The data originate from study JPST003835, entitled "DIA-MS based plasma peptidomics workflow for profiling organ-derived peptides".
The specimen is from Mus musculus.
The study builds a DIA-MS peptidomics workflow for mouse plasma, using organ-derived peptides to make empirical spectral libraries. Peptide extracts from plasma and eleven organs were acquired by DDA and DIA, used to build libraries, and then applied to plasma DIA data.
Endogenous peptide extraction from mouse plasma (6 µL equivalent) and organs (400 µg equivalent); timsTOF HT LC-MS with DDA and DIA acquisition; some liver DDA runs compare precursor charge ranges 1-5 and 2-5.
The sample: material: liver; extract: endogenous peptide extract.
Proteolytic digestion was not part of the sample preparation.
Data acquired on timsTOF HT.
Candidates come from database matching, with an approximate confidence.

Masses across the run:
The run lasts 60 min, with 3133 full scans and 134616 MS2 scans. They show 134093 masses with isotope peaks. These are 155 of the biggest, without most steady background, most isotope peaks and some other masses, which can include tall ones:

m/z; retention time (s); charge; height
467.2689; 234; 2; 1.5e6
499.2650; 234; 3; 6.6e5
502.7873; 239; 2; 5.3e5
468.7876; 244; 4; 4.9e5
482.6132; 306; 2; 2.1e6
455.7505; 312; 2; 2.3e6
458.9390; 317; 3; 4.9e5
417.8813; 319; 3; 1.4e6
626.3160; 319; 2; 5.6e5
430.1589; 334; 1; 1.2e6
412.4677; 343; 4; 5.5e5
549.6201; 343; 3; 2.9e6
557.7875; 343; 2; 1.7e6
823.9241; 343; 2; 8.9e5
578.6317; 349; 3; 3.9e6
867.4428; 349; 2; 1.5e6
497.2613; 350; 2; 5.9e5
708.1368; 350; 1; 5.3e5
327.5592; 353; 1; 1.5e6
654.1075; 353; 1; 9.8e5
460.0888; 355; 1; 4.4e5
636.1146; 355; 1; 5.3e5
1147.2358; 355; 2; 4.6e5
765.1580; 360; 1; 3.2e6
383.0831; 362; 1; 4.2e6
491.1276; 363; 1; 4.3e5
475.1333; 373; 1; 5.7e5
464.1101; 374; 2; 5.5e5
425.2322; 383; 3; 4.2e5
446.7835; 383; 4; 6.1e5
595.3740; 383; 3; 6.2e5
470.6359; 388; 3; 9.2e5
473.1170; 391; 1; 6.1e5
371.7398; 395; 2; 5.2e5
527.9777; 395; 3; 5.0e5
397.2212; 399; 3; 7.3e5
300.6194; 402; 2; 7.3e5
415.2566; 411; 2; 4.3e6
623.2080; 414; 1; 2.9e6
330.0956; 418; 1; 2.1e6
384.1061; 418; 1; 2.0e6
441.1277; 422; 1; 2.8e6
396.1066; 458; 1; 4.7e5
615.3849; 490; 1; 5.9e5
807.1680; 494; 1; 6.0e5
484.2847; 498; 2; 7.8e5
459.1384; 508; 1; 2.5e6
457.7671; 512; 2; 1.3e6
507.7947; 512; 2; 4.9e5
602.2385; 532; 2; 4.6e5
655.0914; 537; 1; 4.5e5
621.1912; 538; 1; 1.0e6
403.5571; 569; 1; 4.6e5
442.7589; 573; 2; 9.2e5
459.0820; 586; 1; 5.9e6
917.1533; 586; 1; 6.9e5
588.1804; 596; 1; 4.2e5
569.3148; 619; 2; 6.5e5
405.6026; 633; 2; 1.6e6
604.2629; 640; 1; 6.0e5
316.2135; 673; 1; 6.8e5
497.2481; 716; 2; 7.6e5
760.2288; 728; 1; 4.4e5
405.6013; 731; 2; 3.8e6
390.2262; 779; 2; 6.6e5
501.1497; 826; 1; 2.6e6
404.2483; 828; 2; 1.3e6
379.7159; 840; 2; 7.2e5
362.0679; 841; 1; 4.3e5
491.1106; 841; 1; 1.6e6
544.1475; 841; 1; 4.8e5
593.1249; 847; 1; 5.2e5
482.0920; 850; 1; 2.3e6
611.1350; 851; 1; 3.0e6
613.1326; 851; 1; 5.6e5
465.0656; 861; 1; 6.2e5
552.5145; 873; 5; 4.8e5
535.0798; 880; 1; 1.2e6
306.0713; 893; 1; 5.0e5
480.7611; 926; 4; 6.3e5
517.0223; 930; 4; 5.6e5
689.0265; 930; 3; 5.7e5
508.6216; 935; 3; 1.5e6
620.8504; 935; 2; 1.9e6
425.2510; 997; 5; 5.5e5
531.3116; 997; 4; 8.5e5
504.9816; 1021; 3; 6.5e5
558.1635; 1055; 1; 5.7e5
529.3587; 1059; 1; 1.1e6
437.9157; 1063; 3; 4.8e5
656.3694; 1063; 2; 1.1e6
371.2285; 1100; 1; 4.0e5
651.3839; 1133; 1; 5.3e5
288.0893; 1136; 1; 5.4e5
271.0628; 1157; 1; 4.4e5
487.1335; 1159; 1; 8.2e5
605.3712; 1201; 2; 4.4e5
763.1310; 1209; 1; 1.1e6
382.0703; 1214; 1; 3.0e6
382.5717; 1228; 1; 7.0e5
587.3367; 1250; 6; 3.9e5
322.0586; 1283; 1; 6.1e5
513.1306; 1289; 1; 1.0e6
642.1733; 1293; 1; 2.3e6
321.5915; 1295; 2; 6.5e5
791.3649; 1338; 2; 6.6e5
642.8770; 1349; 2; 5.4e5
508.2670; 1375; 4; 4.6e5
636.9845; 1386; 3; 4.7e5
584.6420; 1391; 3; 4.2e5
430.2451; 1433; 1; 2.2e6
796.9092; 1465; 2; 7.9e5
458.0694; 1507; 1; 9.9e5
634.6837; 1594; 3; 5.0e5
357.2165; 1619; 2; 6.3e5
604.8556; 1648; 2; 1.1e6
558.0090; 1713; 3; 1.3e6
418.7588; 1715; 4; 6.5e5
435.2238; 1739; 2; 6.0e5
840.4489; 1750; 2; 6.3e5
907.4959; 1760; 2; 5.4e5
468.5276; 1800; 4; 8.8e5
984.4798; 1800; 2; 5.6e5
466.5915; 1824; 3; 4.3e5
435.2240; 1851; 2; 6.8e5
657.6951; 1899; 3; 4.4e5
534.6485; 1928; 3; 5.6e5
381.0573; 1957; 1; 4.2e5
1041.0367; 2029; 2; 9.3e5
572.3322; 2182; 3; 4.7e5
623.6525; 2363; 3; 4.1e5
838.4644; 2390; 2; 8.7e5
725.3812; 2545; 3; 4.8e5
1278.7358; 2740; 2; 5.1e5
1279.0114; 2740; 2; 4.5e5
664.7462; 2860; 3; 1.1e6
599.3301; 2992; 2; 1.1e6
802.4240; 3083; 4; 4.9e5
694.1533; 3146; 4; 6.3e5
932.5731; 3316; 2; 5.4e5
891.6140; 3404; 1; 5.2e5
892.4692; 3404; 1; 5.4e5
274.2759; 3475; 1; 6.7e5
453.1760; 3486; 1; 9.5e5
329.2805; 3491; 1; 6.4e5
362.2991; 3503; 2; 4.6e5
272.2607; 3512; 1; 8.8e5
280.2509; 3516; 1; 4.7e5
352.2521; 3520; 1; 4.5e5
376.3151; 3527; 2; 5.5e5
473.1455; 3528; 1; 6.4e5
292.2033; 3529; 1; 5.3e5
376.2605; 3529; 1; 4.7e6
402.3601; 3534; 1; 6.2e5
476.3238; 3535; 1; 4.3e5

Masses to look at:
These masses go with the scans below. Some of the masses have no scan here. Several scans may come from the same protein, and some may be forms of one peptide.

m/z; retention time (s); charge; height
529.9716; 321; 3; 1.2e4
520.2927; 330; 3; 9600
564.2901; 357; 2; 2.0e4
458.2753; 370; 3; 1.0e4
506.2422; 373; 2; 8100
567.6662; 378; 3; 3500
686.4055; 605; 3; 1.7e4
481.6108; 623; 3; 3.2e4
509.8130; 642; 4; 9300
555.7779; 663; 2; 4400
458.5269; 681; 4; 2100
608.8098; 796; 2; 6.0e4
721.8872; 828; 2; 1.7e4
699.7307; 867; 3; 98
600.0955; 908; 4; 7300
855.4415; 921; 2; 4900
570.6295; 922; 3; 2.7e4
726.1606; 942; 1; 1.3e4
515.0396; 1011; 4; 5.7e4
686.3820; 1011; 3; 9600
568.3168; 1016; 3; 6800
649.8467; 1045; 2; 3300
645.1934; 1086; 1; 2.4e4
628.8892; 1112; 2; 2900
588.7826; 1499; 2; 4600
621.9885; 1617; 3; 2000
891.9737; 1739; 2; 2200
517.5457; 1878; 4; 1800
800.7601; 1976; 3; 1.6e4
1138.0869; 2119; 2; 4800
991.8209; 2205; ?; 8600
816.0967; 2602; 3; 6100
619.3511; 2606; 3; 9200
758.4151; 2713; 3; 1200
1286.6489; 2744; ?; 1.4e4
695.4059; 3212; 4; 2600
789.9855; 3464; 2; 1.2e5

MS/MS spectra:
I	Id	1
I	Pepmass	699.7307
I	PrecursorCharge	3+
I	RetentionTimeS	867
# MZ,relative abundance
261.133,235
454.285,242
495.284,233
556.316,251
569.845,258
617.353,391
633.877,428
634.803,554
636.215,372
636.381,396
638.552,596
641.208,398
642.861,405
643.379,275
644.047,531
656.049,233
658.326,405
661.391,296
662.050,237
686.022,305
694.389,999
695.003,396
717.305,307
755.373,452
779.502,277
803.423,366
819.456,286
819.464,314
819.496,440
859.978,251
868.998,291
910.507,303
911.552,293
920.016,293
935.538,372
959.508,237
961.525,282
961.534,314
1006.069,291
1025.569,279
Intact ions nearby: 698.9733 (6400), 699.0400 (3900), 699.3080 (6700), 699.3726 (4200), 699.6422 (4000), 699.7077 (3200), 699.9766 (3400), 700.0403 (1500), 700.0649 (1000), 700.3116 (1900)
Assigned peaks: y8+ 911.552; y9+ +N 1025.569; y10++ +L 569.845; b7+ 803.423; b9+ +VG 959.508; b16-NH3++ 859.978; b17-NH3++ 910.507
Assignment: ALRYPMAVGLNKGHKVTKN
Confidence: low
Protein: Large ribosomal subunit protein eL36 (Rpl36, P47964), if the peptide is right

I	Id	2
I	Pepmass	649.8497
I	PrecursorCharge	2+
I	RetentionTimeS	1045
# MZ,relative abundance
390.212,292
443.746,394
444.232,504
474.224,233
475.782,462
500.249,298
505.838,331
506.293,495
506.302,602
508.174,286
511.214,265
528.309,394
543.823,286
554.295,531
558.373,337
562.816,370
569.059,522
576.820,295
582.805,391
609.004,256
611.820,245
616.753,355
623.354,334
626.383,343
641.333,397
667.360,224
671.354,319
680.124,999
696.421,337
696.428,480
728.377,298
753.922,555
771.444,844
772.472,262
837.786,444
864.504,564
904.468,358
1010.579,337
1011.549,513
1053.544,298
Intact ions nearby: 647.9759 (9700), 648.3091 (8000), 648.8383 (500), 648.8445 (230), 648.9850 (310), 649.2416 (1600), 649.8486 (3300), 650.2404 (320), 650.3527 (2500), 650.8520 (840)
Assigned peaks: y6+ 771.444; y9+ +PAA 1010.579; y10++ +N 562.816; b10+ 1053.544; b11++ +V 576.820; y10-NH3++ 554.295; b6-NH3+ 511.214; precursor-NH3++ 641.333
Assignment: SSNPAAFKHLVQ
Confidence: fairly high
Protein: Urocanate hydratase (Uroc1, Q8VC12)

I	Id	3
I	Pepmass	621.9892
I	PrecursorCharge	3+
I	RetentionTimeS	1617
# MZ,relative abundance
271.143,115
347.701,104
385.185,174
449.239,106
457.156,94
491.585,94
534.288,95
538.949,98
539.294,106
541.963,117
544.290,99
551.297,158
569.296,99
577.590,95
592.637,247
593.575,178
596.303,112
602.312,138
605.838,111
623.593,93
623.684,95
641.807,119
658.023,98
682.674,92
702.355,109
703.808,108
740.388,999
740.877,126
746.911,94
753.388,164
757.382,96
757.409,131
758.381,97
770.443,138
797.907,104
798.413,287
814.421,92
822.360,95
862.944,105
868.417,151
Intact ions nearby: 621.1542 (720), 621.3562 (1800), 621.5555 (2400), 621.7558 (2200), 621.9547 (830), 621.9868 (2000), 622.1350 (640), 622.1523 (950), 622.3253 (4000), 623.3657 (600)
Assigned peaks: y13++ 740.388; b3+ +AAQ 271.143; b4+ +N 385.185; b15++ 814.421
Assignment: AAQNPLSQADRPHQLFA
Confidence: low
Protein: Splicing factor 3B subunit 4 (Sf3b4, Q8QZY9), if the peptide is right

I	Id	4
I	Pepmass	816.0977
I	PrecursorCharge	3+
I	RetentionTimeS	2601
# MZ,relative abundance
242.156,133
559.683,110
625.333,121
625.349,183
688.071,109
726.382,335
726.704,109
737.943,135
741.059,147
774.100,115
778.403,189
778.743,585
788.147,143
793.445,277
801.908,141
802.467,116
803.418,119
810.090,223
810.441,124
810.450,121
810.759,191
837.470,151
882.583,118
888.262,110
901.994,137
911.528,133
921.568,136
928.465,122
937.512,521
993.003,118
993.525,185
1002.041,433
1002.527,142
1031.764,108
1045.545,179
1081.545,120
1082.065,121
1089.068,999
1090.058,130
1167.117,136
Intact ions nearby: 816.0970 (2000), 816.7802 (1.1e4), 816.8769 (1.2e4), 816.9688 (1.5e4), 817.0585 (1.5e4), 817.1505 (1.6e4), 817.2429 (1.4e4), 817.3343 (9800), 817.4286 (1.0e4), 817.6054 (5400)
Assigned peaks: y15++ 837.470; y16++ +E 901.994; y17++ +A 937.512; y18++ +E 1002.041; y19++ +S 1045.545; y20++ +S 1089.068; y20+++ 726.382; y22++ +GV 1167.117; y14-NH3++ 793.445; y18-NH3++ 993.525; precursor-H2O+++ 810.090
Assignment: (+42.01)-AGVSSEAEAEALAAARERSRLFL
Confidence: fairly high
Protein: non-specific serine/threonine protein kinase (Trp53rkb, Q543M9)

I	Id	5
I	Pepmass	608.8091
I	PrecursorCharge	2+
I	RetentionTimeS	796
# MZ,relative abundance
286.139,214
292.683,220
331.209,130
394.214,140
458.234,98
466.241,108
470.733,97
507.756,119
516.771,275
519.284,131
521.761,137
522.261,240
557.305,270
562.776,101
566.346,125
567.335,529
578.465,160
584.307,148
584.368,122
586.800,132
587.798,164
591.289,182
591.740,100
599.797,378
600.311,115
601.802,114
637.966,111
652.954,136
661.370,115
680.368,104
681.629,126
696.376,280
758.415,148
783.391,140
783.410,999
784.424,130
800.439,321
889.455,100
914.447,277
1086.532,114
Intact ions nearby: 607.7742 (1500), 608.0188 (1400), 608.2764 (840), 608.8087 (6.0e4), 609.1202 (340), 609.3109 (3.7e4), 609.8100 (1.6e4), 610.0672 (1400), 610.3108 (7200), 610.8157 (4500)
Assigned peaks: y3+ +RVG 331.209; y5+ +PR 584.368; y5++ 292.683; y7+ +SE 800.439; y8++ +M 466.241; y9++ +T 516.771; b3+ +(+42.01)-AAT 286.139; b9++ 521.761; y5-NH3+ 567.335; y6-NH3+ 696.376; y7-NH3+ 783.410; y8-NH3+ 914.447; y9-H2O++ 507.756; y10-NH3+ 1086.532; b10-NH3++ 562.776; precursor-H2O++ 599.797
Assignment: (+42.01)-AATMSEPRRVG
Confidence: high
Protein: Pyrroline-5-carboxylate reductase 3 (Pycr3, Q9DCC4)

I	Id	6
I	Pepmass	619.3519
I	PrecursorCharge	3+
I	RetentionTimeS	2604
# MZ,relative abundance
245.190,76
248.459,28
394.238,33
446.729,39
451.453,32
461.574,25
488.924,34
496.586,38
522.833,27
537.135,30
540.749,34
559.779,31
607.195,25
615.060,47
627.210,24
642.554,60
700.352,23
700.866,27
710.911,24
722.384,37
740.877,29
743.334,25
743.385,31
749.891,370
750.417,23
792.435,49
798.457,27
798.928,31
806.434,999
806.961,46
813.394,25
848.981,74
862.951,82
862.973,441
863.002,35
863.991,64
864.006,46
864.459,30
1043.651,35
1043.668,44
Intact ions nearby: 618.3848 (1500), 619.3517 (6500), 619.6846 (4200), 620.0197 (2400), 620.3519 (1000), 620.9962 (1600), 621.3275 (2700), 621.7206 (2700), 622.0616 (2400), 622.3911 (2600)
Assigned peaks: y2+ +LL 245.190; y9+ 1043.668; y16++ 864.006; b8+ 813.394; b13++ 700.352; b14++ +V 749.891; b15++ +L 806.434; b16++ +L 862.973; b14-H2O++ 740.877
Assignment: ETRPGSGQPVRFSVLLL
Confidence: fairly high
Protein: Putative protein-lysine deacylase ABHD14B (Abhd14b, Q8VCR7)

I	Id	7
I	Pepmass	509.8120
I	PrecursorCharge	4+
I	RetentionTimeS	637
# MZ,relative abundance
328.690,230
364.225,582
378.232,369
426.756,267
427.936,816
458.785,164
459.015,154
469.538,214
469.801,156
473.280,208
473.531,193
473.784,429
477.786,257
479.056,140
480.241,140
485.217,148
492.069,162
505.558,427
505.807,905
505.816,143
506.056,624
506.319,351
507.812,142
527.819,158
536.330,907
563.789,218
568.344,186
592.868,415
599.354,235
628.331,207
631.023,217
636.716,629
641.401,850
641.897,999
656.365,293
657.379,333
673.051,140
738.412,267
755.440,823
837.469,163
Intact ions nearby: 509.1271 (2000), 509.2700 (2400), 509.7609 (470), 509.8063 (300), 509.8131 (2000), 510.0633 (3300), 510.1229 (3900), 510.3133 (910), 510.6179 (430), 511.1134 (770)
Assigned peaks: y8++ 507.812; y9++ +G 536.330; y10++ +L 592.868; y11++ +P 641.401; y11+++ 427.936; y16+++ 636.716; y16++++ 477.786; b5+ 656.365; b5++ 328.690; b6+ +V 755.440; b7++ +P 426.756; y9-NH3++ 527.819; b6-NH3+ 738.412; precursor-NH3++++ 505.558; precursor-NH3++++ 13C 505.807; precursor-NH3++++ 13C2 506.056; y11++ 13C 641.897
Assignment: KLREEVPLGQSIARRRK
Confidence: fairly high
Protein: E3 ubiquitin-protein ligase RNF31 (Rnf31, Q924T7)

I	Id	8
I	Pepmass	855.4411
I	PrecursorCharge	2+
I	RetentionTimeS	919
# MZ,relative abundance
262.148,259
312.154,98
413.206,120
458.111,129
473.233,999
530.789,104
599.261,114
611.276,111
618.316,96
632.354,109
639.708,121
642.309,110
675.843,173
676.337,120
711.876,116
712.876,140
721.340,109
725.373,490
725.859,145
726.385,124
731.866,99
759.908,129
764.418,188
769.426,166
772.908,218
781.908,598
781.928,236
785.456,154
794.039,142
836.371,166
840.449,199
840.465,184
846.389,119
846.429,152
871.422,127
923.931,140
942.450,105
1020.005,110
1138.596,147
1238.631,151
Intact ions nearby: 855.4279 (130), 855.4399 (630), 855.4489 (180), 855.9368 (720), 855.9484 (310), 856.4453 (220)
Assigned peaks: b4+ 473.233; b7+ +PAK 769.426; b8+ +A 840.465; b11+ +PNS 1138.596; b12++ +P 618.316; b13++ +D 675.843; b14++ +V 725.373; b15++ +L 781.908; y14-H2O++ 731.866; b15-H2O++ 772.908; precursor-H2O++ 846.429
Assignment: KTQDPAKAPNSPDVLE
Confidence: high
Protein: Argininosuccinate synthase (Ass1, P16460)

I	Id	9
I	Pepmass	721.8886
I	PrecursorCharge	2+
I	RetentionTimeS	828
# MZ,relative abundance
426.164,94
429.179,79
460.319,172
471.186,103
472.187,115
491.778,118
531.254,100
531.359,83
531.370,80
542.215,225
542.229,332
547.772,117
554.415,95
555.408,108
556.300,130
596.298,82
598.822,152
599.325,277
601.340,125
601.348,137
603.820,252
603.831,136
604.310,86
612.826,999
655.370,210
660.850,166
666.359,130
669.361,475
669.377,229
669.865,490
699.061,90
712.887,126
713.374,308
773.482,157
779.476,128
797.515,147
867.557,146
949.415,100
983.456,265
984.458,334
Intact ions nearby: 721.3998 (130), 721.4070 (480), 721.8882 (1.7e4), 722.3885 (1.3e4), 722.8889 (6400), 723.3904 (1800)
Assigned peaks: y4+ 460.319; y5+ +A 531.359; y7+ +NK 773.482; b4+ 471.186; b5+ +A 542.215; b9+ 983.456; b11++ +KL 612.826; b12++ +I 669.361; b10-NH3++ 547.772; b11-H2O++ 603.820; b11-NH3++ 604.310; b12-NH3++ 660.850; precursor-H2O++ 712.887; precursor-NH3++ 713.374; b12++ 13C 669.865
Assignment: (+42.01)-AENNAQNKAKLIS
Confidence: high
Protein: Motile sperm domain-containing protein 2 (Mospd2, Q9CWP6)

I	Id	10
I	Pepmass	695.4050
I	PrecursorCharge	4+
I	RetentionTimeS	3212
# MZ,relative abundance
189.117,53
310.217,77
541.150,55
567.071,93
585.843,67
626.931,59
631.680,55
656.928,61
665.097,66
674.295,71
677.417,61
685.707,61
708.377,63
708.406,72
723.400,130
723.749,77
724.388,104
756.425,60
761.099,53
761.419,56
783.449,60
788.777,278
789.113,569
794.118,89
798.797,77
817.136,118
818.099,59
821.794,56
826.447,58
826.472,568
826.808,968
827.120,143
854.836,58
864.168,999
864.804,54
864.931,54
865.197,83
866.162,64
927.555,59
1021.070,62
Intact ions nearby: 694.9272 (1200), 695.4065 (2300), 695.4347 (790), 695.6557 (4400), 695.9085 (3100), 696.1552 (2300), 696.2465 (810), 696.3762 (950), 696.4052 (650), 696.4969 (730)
Assigned peaks: b13++ 761.419; b18+++ 723.400; b20+++ +PV 788.777; b21+++ +L 826.472; b22+++ +L 864.168; b20+++ 13C 789.113; b21+++ 13C 826.808
Assignment: GRPLEMIEPRTLQYKLLEPVLLLG
Confidence: very low
Protein: Small ribosomal subunit protein uS9 (Rps16, P14131), if the peptide is right

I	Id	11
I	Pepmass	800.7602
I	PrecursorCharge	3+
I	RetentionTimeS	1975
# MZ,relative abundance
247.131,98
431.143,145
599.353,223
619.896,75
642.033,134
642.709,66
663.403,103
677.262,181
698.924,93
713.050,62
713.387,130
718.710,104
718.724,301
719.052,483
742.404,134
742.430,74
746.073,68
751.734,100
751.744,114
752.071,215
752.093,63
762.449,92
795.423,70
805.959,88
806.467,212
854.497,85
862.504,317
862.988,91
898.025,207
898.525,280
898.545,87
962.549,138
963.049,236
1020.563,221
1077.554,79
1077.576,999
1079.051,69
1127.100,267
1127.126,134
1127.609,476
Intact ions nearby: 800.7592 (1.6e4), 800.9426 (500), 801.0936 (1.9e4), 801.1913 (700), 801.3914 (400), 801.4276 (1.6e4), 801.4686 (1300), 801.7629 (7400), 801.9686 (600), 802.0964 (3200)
Assigned peaks: y2+ +VE 247.131; y6+ 677.262; b14++ 762.449; b15++ +S 805.959; b16++ +L 862.504; b17++ +A 898.025; b18++ +E 962.549; b20++ +DD 1077.576; b21++ +V 1127.100; y20-NH3++ 1077.554; AEDD internal 431.143; b17++ 13C 898.525; b18++ 13C 963.049; b21++ 13C 1127.609
Assignment: TKLPTISQRIVSAQSLAEDDVE
Confidence: fairly high
Protein: Mitochondrial import receptor subunit TOM20 homolog (Tomm20, Q9DCC8)

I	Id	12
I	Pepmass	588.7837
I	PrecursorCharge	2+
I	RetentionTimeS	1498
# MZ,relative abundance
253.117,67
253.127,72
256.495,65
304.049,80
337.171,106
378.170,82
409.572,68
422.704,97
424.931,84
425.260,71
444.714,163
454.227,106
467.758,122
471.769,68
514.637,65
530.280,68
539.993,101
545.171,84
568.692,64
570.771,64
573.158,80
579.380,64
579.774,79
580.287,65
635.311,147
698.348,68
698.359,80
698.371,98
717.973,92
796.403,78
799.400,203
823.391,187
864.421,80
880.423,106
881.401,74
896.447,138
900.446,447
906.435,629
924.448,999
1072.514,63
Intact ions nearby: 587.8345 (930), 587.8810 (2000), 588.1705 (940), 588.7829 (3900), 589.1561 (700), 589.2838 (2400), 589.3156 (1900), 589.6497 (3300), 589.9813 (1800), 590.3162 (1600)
Assigned peaks: y2+ +FS 253.117; y6+ 698.348; y7+ +T 799.400; y8+ +T 900.446; b3+ +(+42.01)-SFT 378.170; b5+ +TR 635.311; b7+ +ST 823.391; b8+ +T 924.448; b8-H2O+ 906.435; a8+ 896.447; precursor-H2O++ 579.774
Assignment: (+42.01)-SFTTRSTTFS
Confidence: high
Protein: Keratin, type I cytoskeletal 18 (Krt18, P05784) (or a close relative)

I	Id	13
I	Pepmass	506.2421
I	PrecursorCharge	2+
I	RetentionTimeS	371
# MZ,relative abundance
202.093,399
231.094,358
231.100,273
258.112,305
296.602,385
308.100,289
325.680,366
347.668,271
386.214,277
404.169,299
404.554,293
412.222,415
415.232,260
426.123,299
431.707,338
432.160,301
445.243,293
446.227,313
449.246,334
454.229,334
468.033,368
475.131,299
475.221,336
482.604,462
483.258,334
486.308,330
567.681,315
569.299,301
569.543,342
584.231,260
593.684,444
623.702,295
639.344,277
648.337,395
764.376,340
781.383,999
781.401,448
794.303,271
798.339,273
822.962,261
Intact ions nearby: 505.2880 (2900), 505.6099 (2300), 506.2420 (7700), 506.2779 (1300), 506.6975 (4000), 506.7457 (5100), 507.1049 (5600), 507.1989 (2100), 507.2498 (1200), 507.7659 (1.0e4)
Assigned peaks: y2+ +PD 231.100; b4+ 412.222; b5+ +A 483.258; b8+ +PNS 781.383
Assignment: DPAKAPNSPD
Confidence: fairly high
Protein: Argininosuccinate synthase (Ass1, P16460)

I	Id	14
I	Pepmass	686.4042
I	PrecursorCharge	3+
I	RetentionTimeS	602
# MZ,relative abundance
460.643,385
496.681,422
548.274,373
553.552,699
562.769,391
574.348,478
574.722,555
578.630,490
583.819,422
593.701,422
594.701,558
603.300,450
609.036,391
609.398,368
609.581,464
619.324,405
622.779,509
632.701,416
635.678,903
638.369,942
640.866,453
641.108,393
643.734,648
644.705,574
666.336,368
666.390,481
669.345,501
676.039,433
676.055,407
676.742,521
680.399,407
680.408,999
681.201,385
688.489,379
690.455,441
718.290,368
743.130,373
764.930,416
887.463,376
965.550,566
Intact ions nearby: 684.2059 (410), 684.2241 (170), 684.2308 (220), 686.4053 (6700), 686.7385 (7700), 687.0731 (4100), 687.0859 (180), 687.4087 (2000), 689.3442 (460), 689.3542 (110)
Assigned peaks: b9-NH3++ 583.819; precursor-H2O+++ 680.399
Assignment: SLRLKEYHRLQSKVTAK
Confidence: low
Protein: Argininosuccinate synthase (Ass1, P16460), if the peptide is right

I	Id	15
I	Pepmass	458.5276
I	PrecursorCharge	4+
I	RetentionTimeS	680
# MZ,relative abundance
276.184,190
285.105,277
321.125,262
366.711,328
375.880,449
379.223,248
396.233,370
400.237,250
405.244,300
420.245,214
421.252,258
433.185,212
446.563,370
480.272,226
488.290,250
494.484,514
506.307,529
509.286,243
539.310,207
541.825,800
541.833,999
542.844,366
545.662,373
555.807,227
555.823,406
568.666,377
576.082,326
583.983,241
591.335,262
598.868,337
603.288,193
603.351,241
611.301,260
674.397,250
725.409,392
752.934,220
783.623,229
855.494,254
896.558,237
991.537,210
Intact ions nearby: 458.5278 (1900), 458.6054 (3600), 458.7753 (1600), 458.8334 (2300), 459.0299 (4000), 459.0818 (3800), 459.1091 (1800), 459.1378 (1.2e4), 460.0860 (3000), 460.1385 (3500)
Assigned peaks: y9++ 506.307; y10++ +A 541.825; b12+++ 396.233; y6-NH3+ 725.409; b7-NH3++ 366.711
Assignment: KAKNGHLAVVAPRLNSR
Confidence: low
Protein: Unconventional myosin-Ic (Myo1c, Q9WTI7), if the peptide is right

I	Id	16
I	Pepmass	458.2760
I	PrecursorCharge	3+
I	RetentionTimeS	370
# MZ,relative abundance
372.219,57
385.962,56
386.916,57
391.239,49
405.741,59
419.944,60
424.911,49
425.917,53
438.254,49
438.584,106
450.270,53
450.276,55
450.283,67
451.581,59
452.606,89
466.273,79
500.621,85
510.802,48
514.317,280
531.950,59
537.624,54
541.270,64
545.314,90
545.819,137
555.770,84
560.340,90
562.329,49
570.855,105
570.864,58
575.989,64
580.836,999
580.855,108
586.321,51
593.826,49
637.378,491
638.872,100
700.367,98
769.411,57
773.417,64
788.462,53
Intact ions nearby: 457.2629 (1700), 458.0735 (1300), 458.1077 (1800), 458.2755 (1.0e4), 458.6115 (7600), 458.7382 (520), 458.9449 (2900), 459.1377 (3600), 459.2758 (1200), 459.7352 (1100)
Assigned peaks: y10++ 545.314; y11++ +A 580.836; y12++ +L 637.378; y3-H2O+ 372.219; y6-NH3+ 586.321; precursor-NH3+++ 452.606
Assignment: VLAAMRKAAAKKD
Confidence: fairly high
Protein: Large ribosomal subunit protein eL36 (Rpl36, P47964)

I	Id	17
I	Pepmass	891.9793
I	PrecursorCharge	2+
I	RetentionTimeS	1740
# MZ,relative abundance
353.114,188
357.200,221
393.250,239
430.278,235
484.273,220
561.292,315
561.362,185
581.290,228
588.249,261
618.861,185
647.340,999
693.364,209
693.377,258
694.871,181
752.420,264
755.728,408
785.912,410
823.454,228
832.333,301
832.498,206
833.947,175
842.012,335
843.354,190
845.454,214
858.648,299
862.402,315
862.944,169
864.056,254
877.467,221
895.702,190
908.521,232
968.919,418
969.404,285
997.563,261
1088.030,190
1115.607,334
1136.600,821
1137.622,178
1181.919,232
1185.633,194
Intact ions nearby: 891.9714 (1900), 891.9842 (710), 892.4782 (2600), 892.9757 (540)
Assigned peaks: y6+ 647.340; y11+ 1185.633; b5+ 484.273; b8+ +NPK 823.454; b11+ +NQA 1136.600; b6-NH3+ 581.290
Assignment: AGILENPKNQAPPGLYT
Confidence: fairly high
Protein: Argininosuccinate synthase (Ass1, P16460)

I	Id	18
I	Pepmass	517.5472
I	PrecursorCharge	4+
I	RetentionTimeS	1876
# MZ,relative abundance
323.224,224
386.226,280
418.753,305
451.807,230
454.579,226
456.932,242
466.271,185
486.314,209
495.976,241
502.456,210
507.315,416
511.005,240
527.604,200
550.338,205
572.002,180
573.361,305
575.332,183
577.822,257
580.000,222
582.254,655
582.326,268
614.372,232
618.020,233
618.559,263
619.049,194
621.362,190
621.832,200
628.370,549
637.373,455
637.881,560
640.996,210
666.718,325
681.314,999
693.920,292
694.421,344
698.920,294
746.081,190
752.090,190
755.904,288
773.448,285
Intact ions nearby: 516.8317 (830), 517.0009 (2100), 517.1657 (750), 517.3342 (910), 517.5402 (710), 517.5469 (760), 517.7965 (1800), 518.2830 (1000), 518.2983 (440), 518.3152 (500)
Assigned peaks: y11++ 637.373; y12++ +L 693.920; y13+++ +V 495.976; b6+ 582.254; b7+ +V 681.314; y9-H2O++ 507.315; y11-H2O++ 628.370; y12++ 13C 694.421
Assignment: APNSPDVLEIEFKKGVPVK
Confidence: low
Protein: Argininosuccinate synthase (Ass1, P16460), if the peptide is right

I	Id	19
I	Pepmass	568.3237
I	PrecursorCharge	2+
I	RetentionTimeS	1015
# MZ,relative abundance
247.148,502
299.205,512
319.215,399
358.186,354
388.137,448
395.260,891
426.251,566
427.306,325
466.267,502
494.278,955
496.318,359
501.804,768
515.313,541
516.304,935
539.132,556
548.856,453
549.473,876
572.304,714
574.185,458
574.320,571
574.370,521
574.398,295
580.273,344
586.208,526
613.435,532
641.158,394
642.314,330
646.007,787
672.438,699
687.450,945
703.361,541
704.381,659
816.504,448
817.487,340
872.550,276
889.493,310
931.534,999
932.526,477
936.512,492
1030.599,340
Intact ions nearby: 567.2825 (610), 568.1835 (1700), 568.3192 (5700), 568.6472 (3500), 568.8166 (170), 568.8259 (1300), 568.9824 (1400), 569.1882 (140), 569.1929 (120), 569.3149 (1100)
Assigned peaks: y8+ 936.512; b4+ 427.306; b5+ +F 574.370; b6+ +I 687.450; b7+ +E 816.504; b8+ +D 931.534; b8++ 466.267; b9+ +V 1030.599
Assignment: AKKVFIEDVS
Confidence: high
Protein: Argininosuccinate synthase (Ass1, P16460)

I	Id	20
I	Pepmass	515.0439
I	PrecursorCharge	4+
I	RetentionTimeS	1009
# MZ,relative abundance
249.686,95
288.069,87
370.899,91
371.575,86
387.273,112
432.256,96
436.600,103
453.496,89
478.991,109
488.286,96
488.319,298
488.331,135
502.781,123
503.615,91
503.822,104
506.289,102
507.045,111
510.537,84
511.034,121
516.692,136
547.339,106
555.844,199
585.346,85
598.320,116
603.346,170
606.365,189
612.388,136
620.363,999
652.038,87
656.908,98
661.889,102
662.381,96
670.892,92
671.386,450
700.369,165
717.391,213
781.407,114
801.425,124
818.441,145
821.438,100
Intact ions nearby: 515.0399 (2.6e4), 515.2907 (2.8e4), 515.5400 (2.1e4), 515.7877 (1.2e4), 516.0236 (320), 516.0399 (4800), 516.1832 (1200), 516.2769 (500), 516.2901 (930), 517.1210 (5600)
Assigned peaks: y3+ +RVL 387.273; y4+ +T 488.319; y5+ +D 603.346; y6+ +N 717.391; y7+ +T 818.441; b5+ 612.388; b10++ 555.844; b10+++ 370.899; b11++ +E 620.363; b12++ +T 670.892; y5-H2O+ 585.346; y6-NH3+ 700.369; y7-NH3+ 801.425; y15-H2O++ 821.438; b12-H2O++ 661.889; b12-NH3++ 662.381; precursor-H2O++++ 510.537
Assignment: RKIVDGRVVSETNDTRVL
Confidence: fairly high
Protein: Keratin, type I cytoskeletal 18 (Krt18, P05784) (or a close relative)

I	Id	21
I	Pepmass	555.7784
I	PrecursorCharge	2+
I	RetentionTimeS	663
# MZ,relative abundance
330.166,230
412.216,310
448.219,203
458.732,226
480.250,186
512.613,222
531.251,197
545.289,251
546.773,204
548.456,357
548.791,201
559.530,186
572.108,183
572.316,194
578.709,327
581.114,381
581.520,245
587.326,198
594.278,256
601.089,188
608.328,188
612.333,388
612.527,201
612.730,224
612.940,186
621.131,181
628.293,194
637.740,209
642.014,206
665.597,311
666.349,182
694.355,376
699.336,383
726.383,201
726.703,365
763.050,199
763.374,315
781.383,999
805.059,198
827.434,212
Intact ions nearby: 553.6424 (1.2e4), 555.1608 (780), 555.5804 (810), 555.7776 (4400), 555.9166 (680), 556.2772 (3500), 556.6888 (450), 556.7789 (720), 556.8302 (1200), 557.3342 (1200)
Relative to scan 13, the neutral mass is about 99.07 Da heavier. Recurring here: scan 13's b4+ and b8+. Moved by the same mass: that scan's y2+ to 330.166 (y3+ here).
Assigned peaks: y3+ +PDV 330.166; y5+ +NS 531.251; y6+ +P 628.293; y7+ +A 699.336; y8+ +K 827.434; b4+ 412.216; b7+ +APN 694.355; b8+ +S 781.383; b8-H2O+ 763.374; precursor-H2O++ 546.773
Assignment: DPAKAPNSPDV
Confidence: high
Protein: Argininosuccinate synthase (Ass1, P16460)

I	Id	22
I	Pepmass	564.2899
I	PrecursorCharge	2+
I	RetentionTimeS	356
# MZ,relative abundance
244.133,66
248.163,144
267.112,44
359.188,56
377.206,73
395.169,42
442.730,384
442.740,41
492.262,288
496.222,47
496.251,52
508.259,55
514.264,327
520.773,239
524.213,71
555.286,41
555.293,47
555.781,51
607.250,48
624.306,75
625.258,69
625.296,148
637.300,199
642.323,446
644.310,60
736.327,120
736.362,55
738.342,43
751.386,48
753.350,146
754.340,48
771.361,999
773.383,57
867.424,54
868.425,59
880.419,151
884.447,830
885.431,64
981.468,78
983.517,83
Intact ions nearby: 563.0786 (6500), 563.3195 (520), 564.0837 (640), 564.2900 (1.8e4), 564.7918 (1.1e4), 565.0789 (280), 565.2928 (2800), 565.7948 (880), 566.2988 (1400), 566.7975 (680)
Assigned peaks: y2+ +TK 248.163; y3+ +E 377.206; y4+ +H 514.264; y5+ +Q 642.323; y6+ +E 771.361; y7+ +I 884.447; y7++ 442.730; y8+ +V 983.517; y8++ 492.262; y9++ +G 520.773; b3+ +SGV 244.133; b7+ 751.386; b8+ +E 880.419; b9+ +T 981.468; y3-H2O+ 359.188; y4-H2O+ 496.251; y5-H2O+ 624.306; y5-NH3+ 625.296; y6-H2O+ 753.350; y6-NH3+ 754.340; y7-NH3+ 867.424; precursor-H2O++ 555.286; precursor-NH3++ 555.781; HE internal 267.112; EQH internal 395.169; EQHE internal 524.213; y7-NH3+ 13C 868.425
Assignment: SGVIEQHETK
Confidence: high
Protein: Succinyl-CoA:glutarate CoA-transferase (Sugct, Q7TNE1)

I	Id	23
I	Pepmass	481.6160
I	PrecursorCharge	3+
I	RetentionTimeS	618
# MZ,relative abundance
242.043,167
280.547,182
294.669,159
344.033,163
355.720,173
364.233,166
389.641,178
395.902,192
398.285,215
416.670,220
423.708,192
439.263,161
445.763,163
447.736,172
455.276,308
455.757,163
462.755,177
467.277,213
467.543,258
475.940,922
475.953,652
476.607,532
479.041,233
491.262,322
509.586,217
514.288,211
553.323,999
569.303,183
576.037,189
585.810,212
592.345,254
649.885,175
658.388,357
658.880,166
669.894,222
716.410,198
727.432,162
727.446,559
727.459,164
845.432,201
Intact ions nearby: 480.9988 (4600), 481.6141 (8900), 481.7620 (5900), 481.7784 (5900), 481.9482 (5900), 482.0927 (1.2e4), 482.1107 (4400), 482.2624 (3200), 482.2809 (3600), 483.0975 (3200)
Assigned peaks: y4+ 553.323; y6+ +EY 845.432; b6+ 727.446; b6++ 364.233; b7++ +Y 445.763; b8++ +H 514.288; b9++ +R 592.345; y10-NH3++ 669.894; b6-NH3++ 355.720; precursor-NH3+++ 475.940
Assignment: SLRLKEYHRLQ
Confidence: fairly high
Protein: Argininosuccinate synthase (Ass1, P16460)

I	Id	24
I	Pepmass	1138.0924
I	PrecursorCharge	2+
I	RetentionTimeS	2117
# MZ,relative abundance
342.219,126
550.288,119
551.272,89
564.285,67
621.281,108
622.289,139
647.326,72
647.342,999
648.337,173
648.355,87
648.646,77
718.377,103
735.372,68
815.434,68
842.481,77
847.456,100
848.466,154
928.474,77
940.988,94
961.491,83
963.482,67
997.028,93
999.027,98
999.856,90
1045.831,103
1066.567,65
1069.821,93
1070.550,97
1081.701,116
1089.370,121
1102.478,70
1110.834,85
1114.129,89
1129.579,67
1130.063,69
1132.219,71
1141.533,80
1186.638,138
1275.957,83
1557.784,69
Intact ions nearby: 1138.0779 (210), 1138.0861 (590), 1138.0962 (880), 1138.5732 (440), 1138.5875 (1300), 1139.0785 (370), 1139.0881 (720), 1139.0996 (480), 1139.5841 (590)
Assigned peaks: y5+ 550.288; y6+ +P 647.342; y7+ +A 718.377; b6+ 621.281; b8+ +IL 847.456; b14+ 1557.784; b19++ 997.028; y10-H2O+ 1070.550; precursor-NH3++ 1129.579
Assignment: ISYEAGILENPKNQAPPGLYT
Confidence: fairly high
Protein: Argininosuccinate synthase (Ass1, P16460)

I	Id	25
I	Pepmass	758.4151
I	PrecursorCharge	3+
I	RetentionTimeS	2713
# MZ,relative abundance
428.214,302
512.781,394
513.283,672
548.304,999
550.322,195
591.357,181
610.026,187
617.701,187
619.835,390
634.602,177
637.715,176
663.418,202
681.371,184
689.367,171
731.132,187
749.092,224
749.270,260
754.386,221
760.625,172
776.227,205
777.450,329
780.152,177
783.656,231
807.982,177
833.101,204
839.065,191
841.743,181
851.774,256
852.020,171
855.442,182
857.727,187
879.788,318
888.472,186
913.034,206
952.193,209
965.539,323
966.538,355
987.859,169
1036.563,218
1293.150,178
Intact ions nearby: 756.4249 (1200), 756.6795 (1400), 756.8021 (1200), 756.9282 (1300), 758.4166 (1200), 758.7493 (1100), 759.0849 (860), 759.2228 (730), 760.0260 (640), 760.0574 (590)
Assigned peaks: y5+ 591.357; y7+ +SV 777.450; y9+ +ST 965.539; y10+ +A 1036.563; b5+ 428.214; b11++ 512.781; b12++ +A 548.304; b16-H2O++ 689.367; y9+ 13C 966.538
Assignment: (+42.01)-AAAATGLRQAAAAAASTSVKPIFS
Confidence: fairly high
Protein: NADH dehydrogenase [ubiquinone] 1 alpha subcomplex subunit 6 (Ndufa6, Q9CQZ5)

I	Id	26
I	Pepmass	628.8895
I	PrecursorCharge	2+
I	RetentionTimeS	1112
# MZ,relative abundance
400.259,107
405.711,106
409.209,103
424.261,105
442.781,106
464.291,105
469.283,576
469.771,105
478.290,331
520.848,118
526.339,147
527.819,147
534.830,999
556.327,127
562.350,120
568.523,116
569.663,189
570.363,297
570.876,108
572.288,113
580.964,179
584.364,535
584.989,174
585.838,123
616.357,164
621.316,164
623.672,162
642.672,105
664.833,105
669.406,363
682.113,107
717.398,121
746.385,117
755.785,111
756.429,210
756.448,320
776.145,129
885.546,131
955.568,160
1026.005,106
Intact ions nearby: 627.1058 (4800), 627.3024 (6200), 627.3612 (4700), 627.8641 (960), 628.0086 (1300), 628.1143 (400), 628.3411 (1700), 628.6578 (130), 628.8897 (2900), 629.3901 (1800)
Assigned peaks: b4+ 469.283; b5+ +S 556.327; b6+ +I 669.406; b7+ +S 756.429; b9+ +KA 955.568; b9++ 478.290; b10++ +L 534.830; b11++ +V 584.364; y6-H2O+ 570.363; y10-H2O++ 527.819; b9-NH3++ 469.771; ISKA internal 400.259
Assignment: AIRQSISKALVA
Confidence: high
Protein: Small ribosomal subunit protein uS9 (Rps16, P14131)

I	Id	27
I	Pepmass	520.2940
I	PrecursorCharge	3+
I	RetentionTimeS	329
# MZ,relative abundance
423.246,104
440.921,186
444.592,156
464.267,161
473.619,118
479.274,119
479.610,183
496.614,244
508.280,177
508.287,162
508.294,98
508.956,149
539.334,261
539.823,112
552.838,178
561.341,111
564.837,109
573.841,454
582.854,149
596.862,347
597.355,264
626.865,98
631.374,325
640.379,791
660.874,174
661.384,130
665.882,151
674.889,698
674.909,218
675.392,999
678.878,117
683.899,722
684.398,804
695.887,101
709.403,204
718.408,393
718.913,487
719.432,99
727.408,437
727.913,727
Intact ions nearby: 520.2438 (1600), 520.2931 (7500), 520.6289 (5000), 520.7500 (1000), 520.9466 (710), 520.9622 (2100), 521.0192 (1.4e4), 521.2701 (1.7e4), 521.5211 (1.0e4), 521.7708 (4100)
Assigned peaks: y14++ 678.878; b11++ 561.341; b12++ +A 596.862; b13++ +S 640.379; b14++ +S 683.899; b15++ +S 727.408; b5-NH3+ 508.280; b11-NH3++ 552.838; b13-H2O++ 631.374; b14-H2O++ 674.889; b14-NH3++ 675.392; b15-H2O++ 718.408; b14++ 13C 684.398; b15-H2O++ 13C 718.913; b15++ 13C 727.913
Assignment: TTPKPKRAAVAASSSS
Confidence: fairly high
Protein: Large ribosomal subunit protein eL37 (Rpl37, Q9D823)

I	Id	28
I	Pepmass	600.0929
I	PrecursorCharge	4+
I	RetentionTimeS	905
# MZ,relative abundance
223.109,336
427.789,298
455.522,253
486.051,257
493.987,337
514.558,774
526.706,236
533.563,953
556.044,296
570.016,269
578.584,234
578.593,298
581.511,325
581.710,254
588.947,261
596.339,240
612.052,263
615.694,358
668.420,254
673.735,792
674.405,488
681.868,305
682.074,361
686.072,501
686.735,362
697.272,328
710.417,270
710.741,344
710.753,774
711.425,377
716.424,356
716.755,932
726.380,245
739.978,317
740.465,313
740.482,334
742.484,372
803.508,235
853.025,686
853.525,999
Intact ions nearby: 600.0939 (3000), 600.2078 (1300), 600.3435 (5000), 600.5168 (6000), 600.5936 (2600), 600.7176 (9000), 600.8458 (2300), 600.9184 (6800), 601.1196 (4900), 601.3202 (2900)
Assigned peaks: y7+ 742.484; y14++ 739.978; y16++ +PE 853.025; y19+++ +EGK 673.735; y20+++ +Q 716.424; a2+ 223.109; y14++ 13C 740.482; y16++ 13C 853.525
Assignment: SYQEGKPEPAKQALKKSKLPLG
Confidence: low
Protein: Succinate dehydrogenase assembly factor 4, mitochondrial (Sdhaf4, Q8BTE0), if the peptide is right

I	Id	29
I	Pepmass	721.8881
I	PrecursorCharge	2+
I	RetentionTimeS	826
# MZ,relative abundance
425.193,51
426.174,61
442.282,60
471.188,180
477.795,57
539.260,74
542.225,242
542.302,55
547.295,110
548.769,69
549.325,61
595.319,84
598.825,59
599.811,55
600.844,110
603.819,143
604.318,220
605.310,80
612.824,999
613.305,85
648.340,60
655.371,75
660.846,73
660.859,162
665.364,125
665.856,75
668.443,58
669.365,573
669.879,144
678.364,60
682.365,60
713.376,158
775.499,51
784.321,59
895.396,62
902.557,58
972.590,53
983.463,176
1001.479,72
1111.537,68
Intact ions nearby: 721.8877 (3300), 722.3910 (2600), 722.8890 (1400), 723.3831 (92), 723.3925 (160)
The same precursor as scan 9 and at about the same time. The peaks in common include scan 9's b4+, b5+, b9+, b11++ and b12++.
Assigned peaks: y9+ 972.590; y11++ +NN 600.844; y12++ +E 665.364; b4+ 471.188; b5+ +A 542.225; b7+ +QN 784.321; b9+ +KA 983.463; b10+ +K 1111.537; b11++ +L 612.824; b12++ +I 669.365; y8-H2O++ 442.282; y9-H2O++ 477.795; b8-NH3+ 895.396; b11-H2O++ 603.819; b11-NH3++ 604.318; b12-NH3++ 660.846; precursor-NH3++ 713.376
Assignment: (+42.01)-AENNAQNKAKLIS
Confidence: high
Protein: Motile sperm domain-containing protein 2 (Mospd2, Q9CWP6)

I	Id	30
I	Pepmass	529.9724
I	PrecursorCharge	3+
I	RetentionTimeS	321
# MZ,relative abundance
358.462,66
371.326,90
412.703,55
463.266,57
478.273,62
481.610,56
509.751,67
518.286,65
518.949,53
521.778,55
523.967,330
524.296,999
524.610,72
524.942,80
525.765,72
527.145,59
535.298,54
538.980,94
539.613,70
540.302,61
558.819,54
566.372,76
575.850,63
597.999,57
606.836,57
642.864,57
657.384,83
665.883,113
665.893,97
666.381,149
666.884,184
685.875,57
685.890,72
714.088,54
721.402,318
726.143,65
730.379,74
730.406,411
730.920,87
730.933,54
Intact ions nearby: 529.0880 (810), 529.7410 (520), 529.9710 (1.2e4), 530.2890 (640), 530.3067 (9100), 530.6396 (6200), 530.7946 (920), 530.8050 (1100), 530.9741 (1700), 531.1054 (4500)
Assigned peaks: y11++ 665.883; y12++ +E 730.406; b8++ 521.778; b11++ +KVT 685.875; b12++ +A 721.402; precursor-H2O+++ 523.967; precursor-NH3+++ 524.296; y11++ 13C 666.381; y11++ 13C2 666.884
Assignment: KEYHRLQSKVTAK
Confidence: fairly high
Protein: Argininosuccinate synthase (Ass1, P16460)

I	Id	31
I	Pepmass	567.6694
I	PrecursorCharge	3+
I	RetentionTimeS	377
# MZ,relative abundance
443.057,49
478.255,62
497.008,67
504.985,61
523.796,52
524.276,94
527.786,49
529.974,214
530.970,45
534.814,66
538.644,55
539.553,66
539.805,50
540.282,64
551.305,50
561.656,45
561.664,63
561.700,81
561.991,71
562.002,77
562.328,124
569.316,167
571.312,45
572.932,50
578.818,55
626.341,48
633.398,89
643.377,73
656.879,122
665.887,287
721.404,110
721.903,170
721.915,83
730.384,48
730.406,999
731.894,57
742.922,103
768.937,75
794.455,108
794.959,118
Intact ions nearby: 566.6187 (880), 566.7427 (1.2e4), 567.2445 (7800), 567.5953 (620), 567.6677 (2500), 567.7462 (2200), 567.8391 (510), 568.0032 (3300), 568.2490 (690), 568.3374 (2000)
Assigned peaks: y6+ 633.398; y11++ 665.887; y12++ +E 730.406; y13++ +K 794.455; y13+++ 529.974; y11-H2O++ 656.879; y12-H2O++ 721.404; y12-NH3++ 721.903; b9-H2O++ 569.316; b13-H2O++ 768.937; precursor-H2O+++ 561.664; precursor-NH3+++ 561.991; precursor-H2O+++ 13C 562.002; precursor-NH3+++ 13C 562.328; y13++ 13C 794.959
Assignment: LKEYHRLQSKVTAK
Confidence: fairly high
Protein: Argininosuccinate synthase (Ass1, P16460)

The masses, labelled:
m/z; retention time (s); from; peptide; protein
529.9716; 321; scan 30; KEYHRLQSKVTAK; Ass1
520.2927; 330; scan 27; TTPKPKRAAVAASSSS; Rpl37
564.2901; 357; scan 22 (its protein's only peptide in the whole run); SGVIEQHETK; Sugct (rests on one peptide)
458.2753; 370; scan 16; VLAAMRKAAAKKD; Rpl36
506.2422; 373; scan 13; DPAKAPNSPD; Ass1
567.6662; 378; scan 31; LKEYHRLQSKVTAK; Ass1
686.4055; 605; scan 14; SLRLKEYHRLQSKVTAK (uncertain); Ass1, if the peptide is right
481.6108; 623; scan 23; SLRLKEYHRLQ; Ass1
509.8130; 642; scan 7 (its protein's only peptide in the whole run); KLREEVPLGQSIARRRK; Rnf31 (rests on one peptide)
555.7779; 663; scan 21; DPAKAPNSPDV; Ass1
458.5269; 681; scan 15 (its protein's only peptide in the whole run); KAKNGHLAVVAPRLNSR (uncertain); Myo1c, if the peptide is right (rests on one peptide)
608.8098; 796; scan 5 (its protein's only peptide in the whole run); (+42.01)-AATMSEPRRVG; Pycr3 (rests on one peptide)
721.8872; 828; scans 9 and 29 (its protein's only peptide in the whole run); (+42.01)-AENNAQNKAKLIS; Mospd2 (rests on one peptide)
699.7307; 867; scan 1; ALRYPMAVGLNKGHKVTKN (uncertain); Rpl36, if the peptide is right
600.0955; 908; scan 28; SYQEGKPEPAKQALKKSKLPLG (uncertain); Sdhaf4, if the peptide is right
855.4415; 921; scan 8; KTQDPAKAPNSPDVLE; Ass1
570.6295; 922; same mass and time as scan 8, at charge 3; KTQDPAKAPNSPDVLE; Ass1
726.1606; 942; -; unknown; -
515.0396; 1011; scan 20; RKIVDGRVVSETNDTRVL; Krt18 (or a close relative)
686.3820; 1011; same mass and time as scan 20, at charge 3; RKIVDGRVVSETNDTRVL; Krt18 (or a close relative)
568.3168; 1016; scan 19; AKKVFIEDVS; Ass1
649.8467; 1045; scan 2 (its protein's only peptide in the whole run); SSNPAAFKHLVQ; Uroc1 (rests on one peptide)
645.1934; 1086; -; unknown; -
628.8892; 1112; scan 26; AIRQSISKALVA; Rps16
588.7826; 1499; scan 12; (+42.01)-SFTTRSTTFS; Krt18 (or a close relative)
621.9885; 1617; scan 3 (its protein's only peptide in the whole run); AAQNPLSQADRPHQLFA (uncertain); Sf3b4, if the peptide is right (rests on one peptide)
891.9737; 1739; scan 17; AGILENPKNQAPPGLYT; Ass1
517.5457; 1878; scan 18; APNSPDVLEIEFKKGVPVK (uncertain); Ass1, if the peptide is right
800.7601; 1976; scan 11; TKLPTISQRIVSAQSLAEDDVE; Tomm20
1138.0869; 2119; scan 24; ISYEAGILENPKNQAPPGLYT; Ass1
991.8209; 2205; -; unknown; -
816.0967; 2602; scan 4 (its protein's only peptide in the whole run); (+42.01)-AGVSSEAEAEALAAARERSRLFL; Trp53rkb (rests on one peptide)
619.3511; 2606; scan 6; ETRPGSGQPVRFSVLLL; Abhd14b
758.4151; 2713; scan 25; (+42.01)-AAAATGLRQAAAAAASTSVKPIFS; Ndufa6
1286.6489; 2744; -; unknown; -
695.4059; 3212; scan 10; GRPLEMIEPRTLQYKLLEPVLLLG (only a guess); Rps16, if the peptide is right
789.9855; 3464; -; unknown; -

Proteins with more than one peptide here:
- Scans 8, 13, 17, 19, 21, 23, 24, 30 and 31: 9 peptides of Argininosuccinate synthase (Ass1, P16460). These scans cover residues 56-65, 188-224 and 396-412 of its 412 residues. Scans 14 and 18 may belong here too.
- Scans 12 and 20: 2 peptides of Keratin, type I cytoskeletal 18 (Krt18, P05784). These scans cover residues 2-11 and 404-421 of its 423 residues.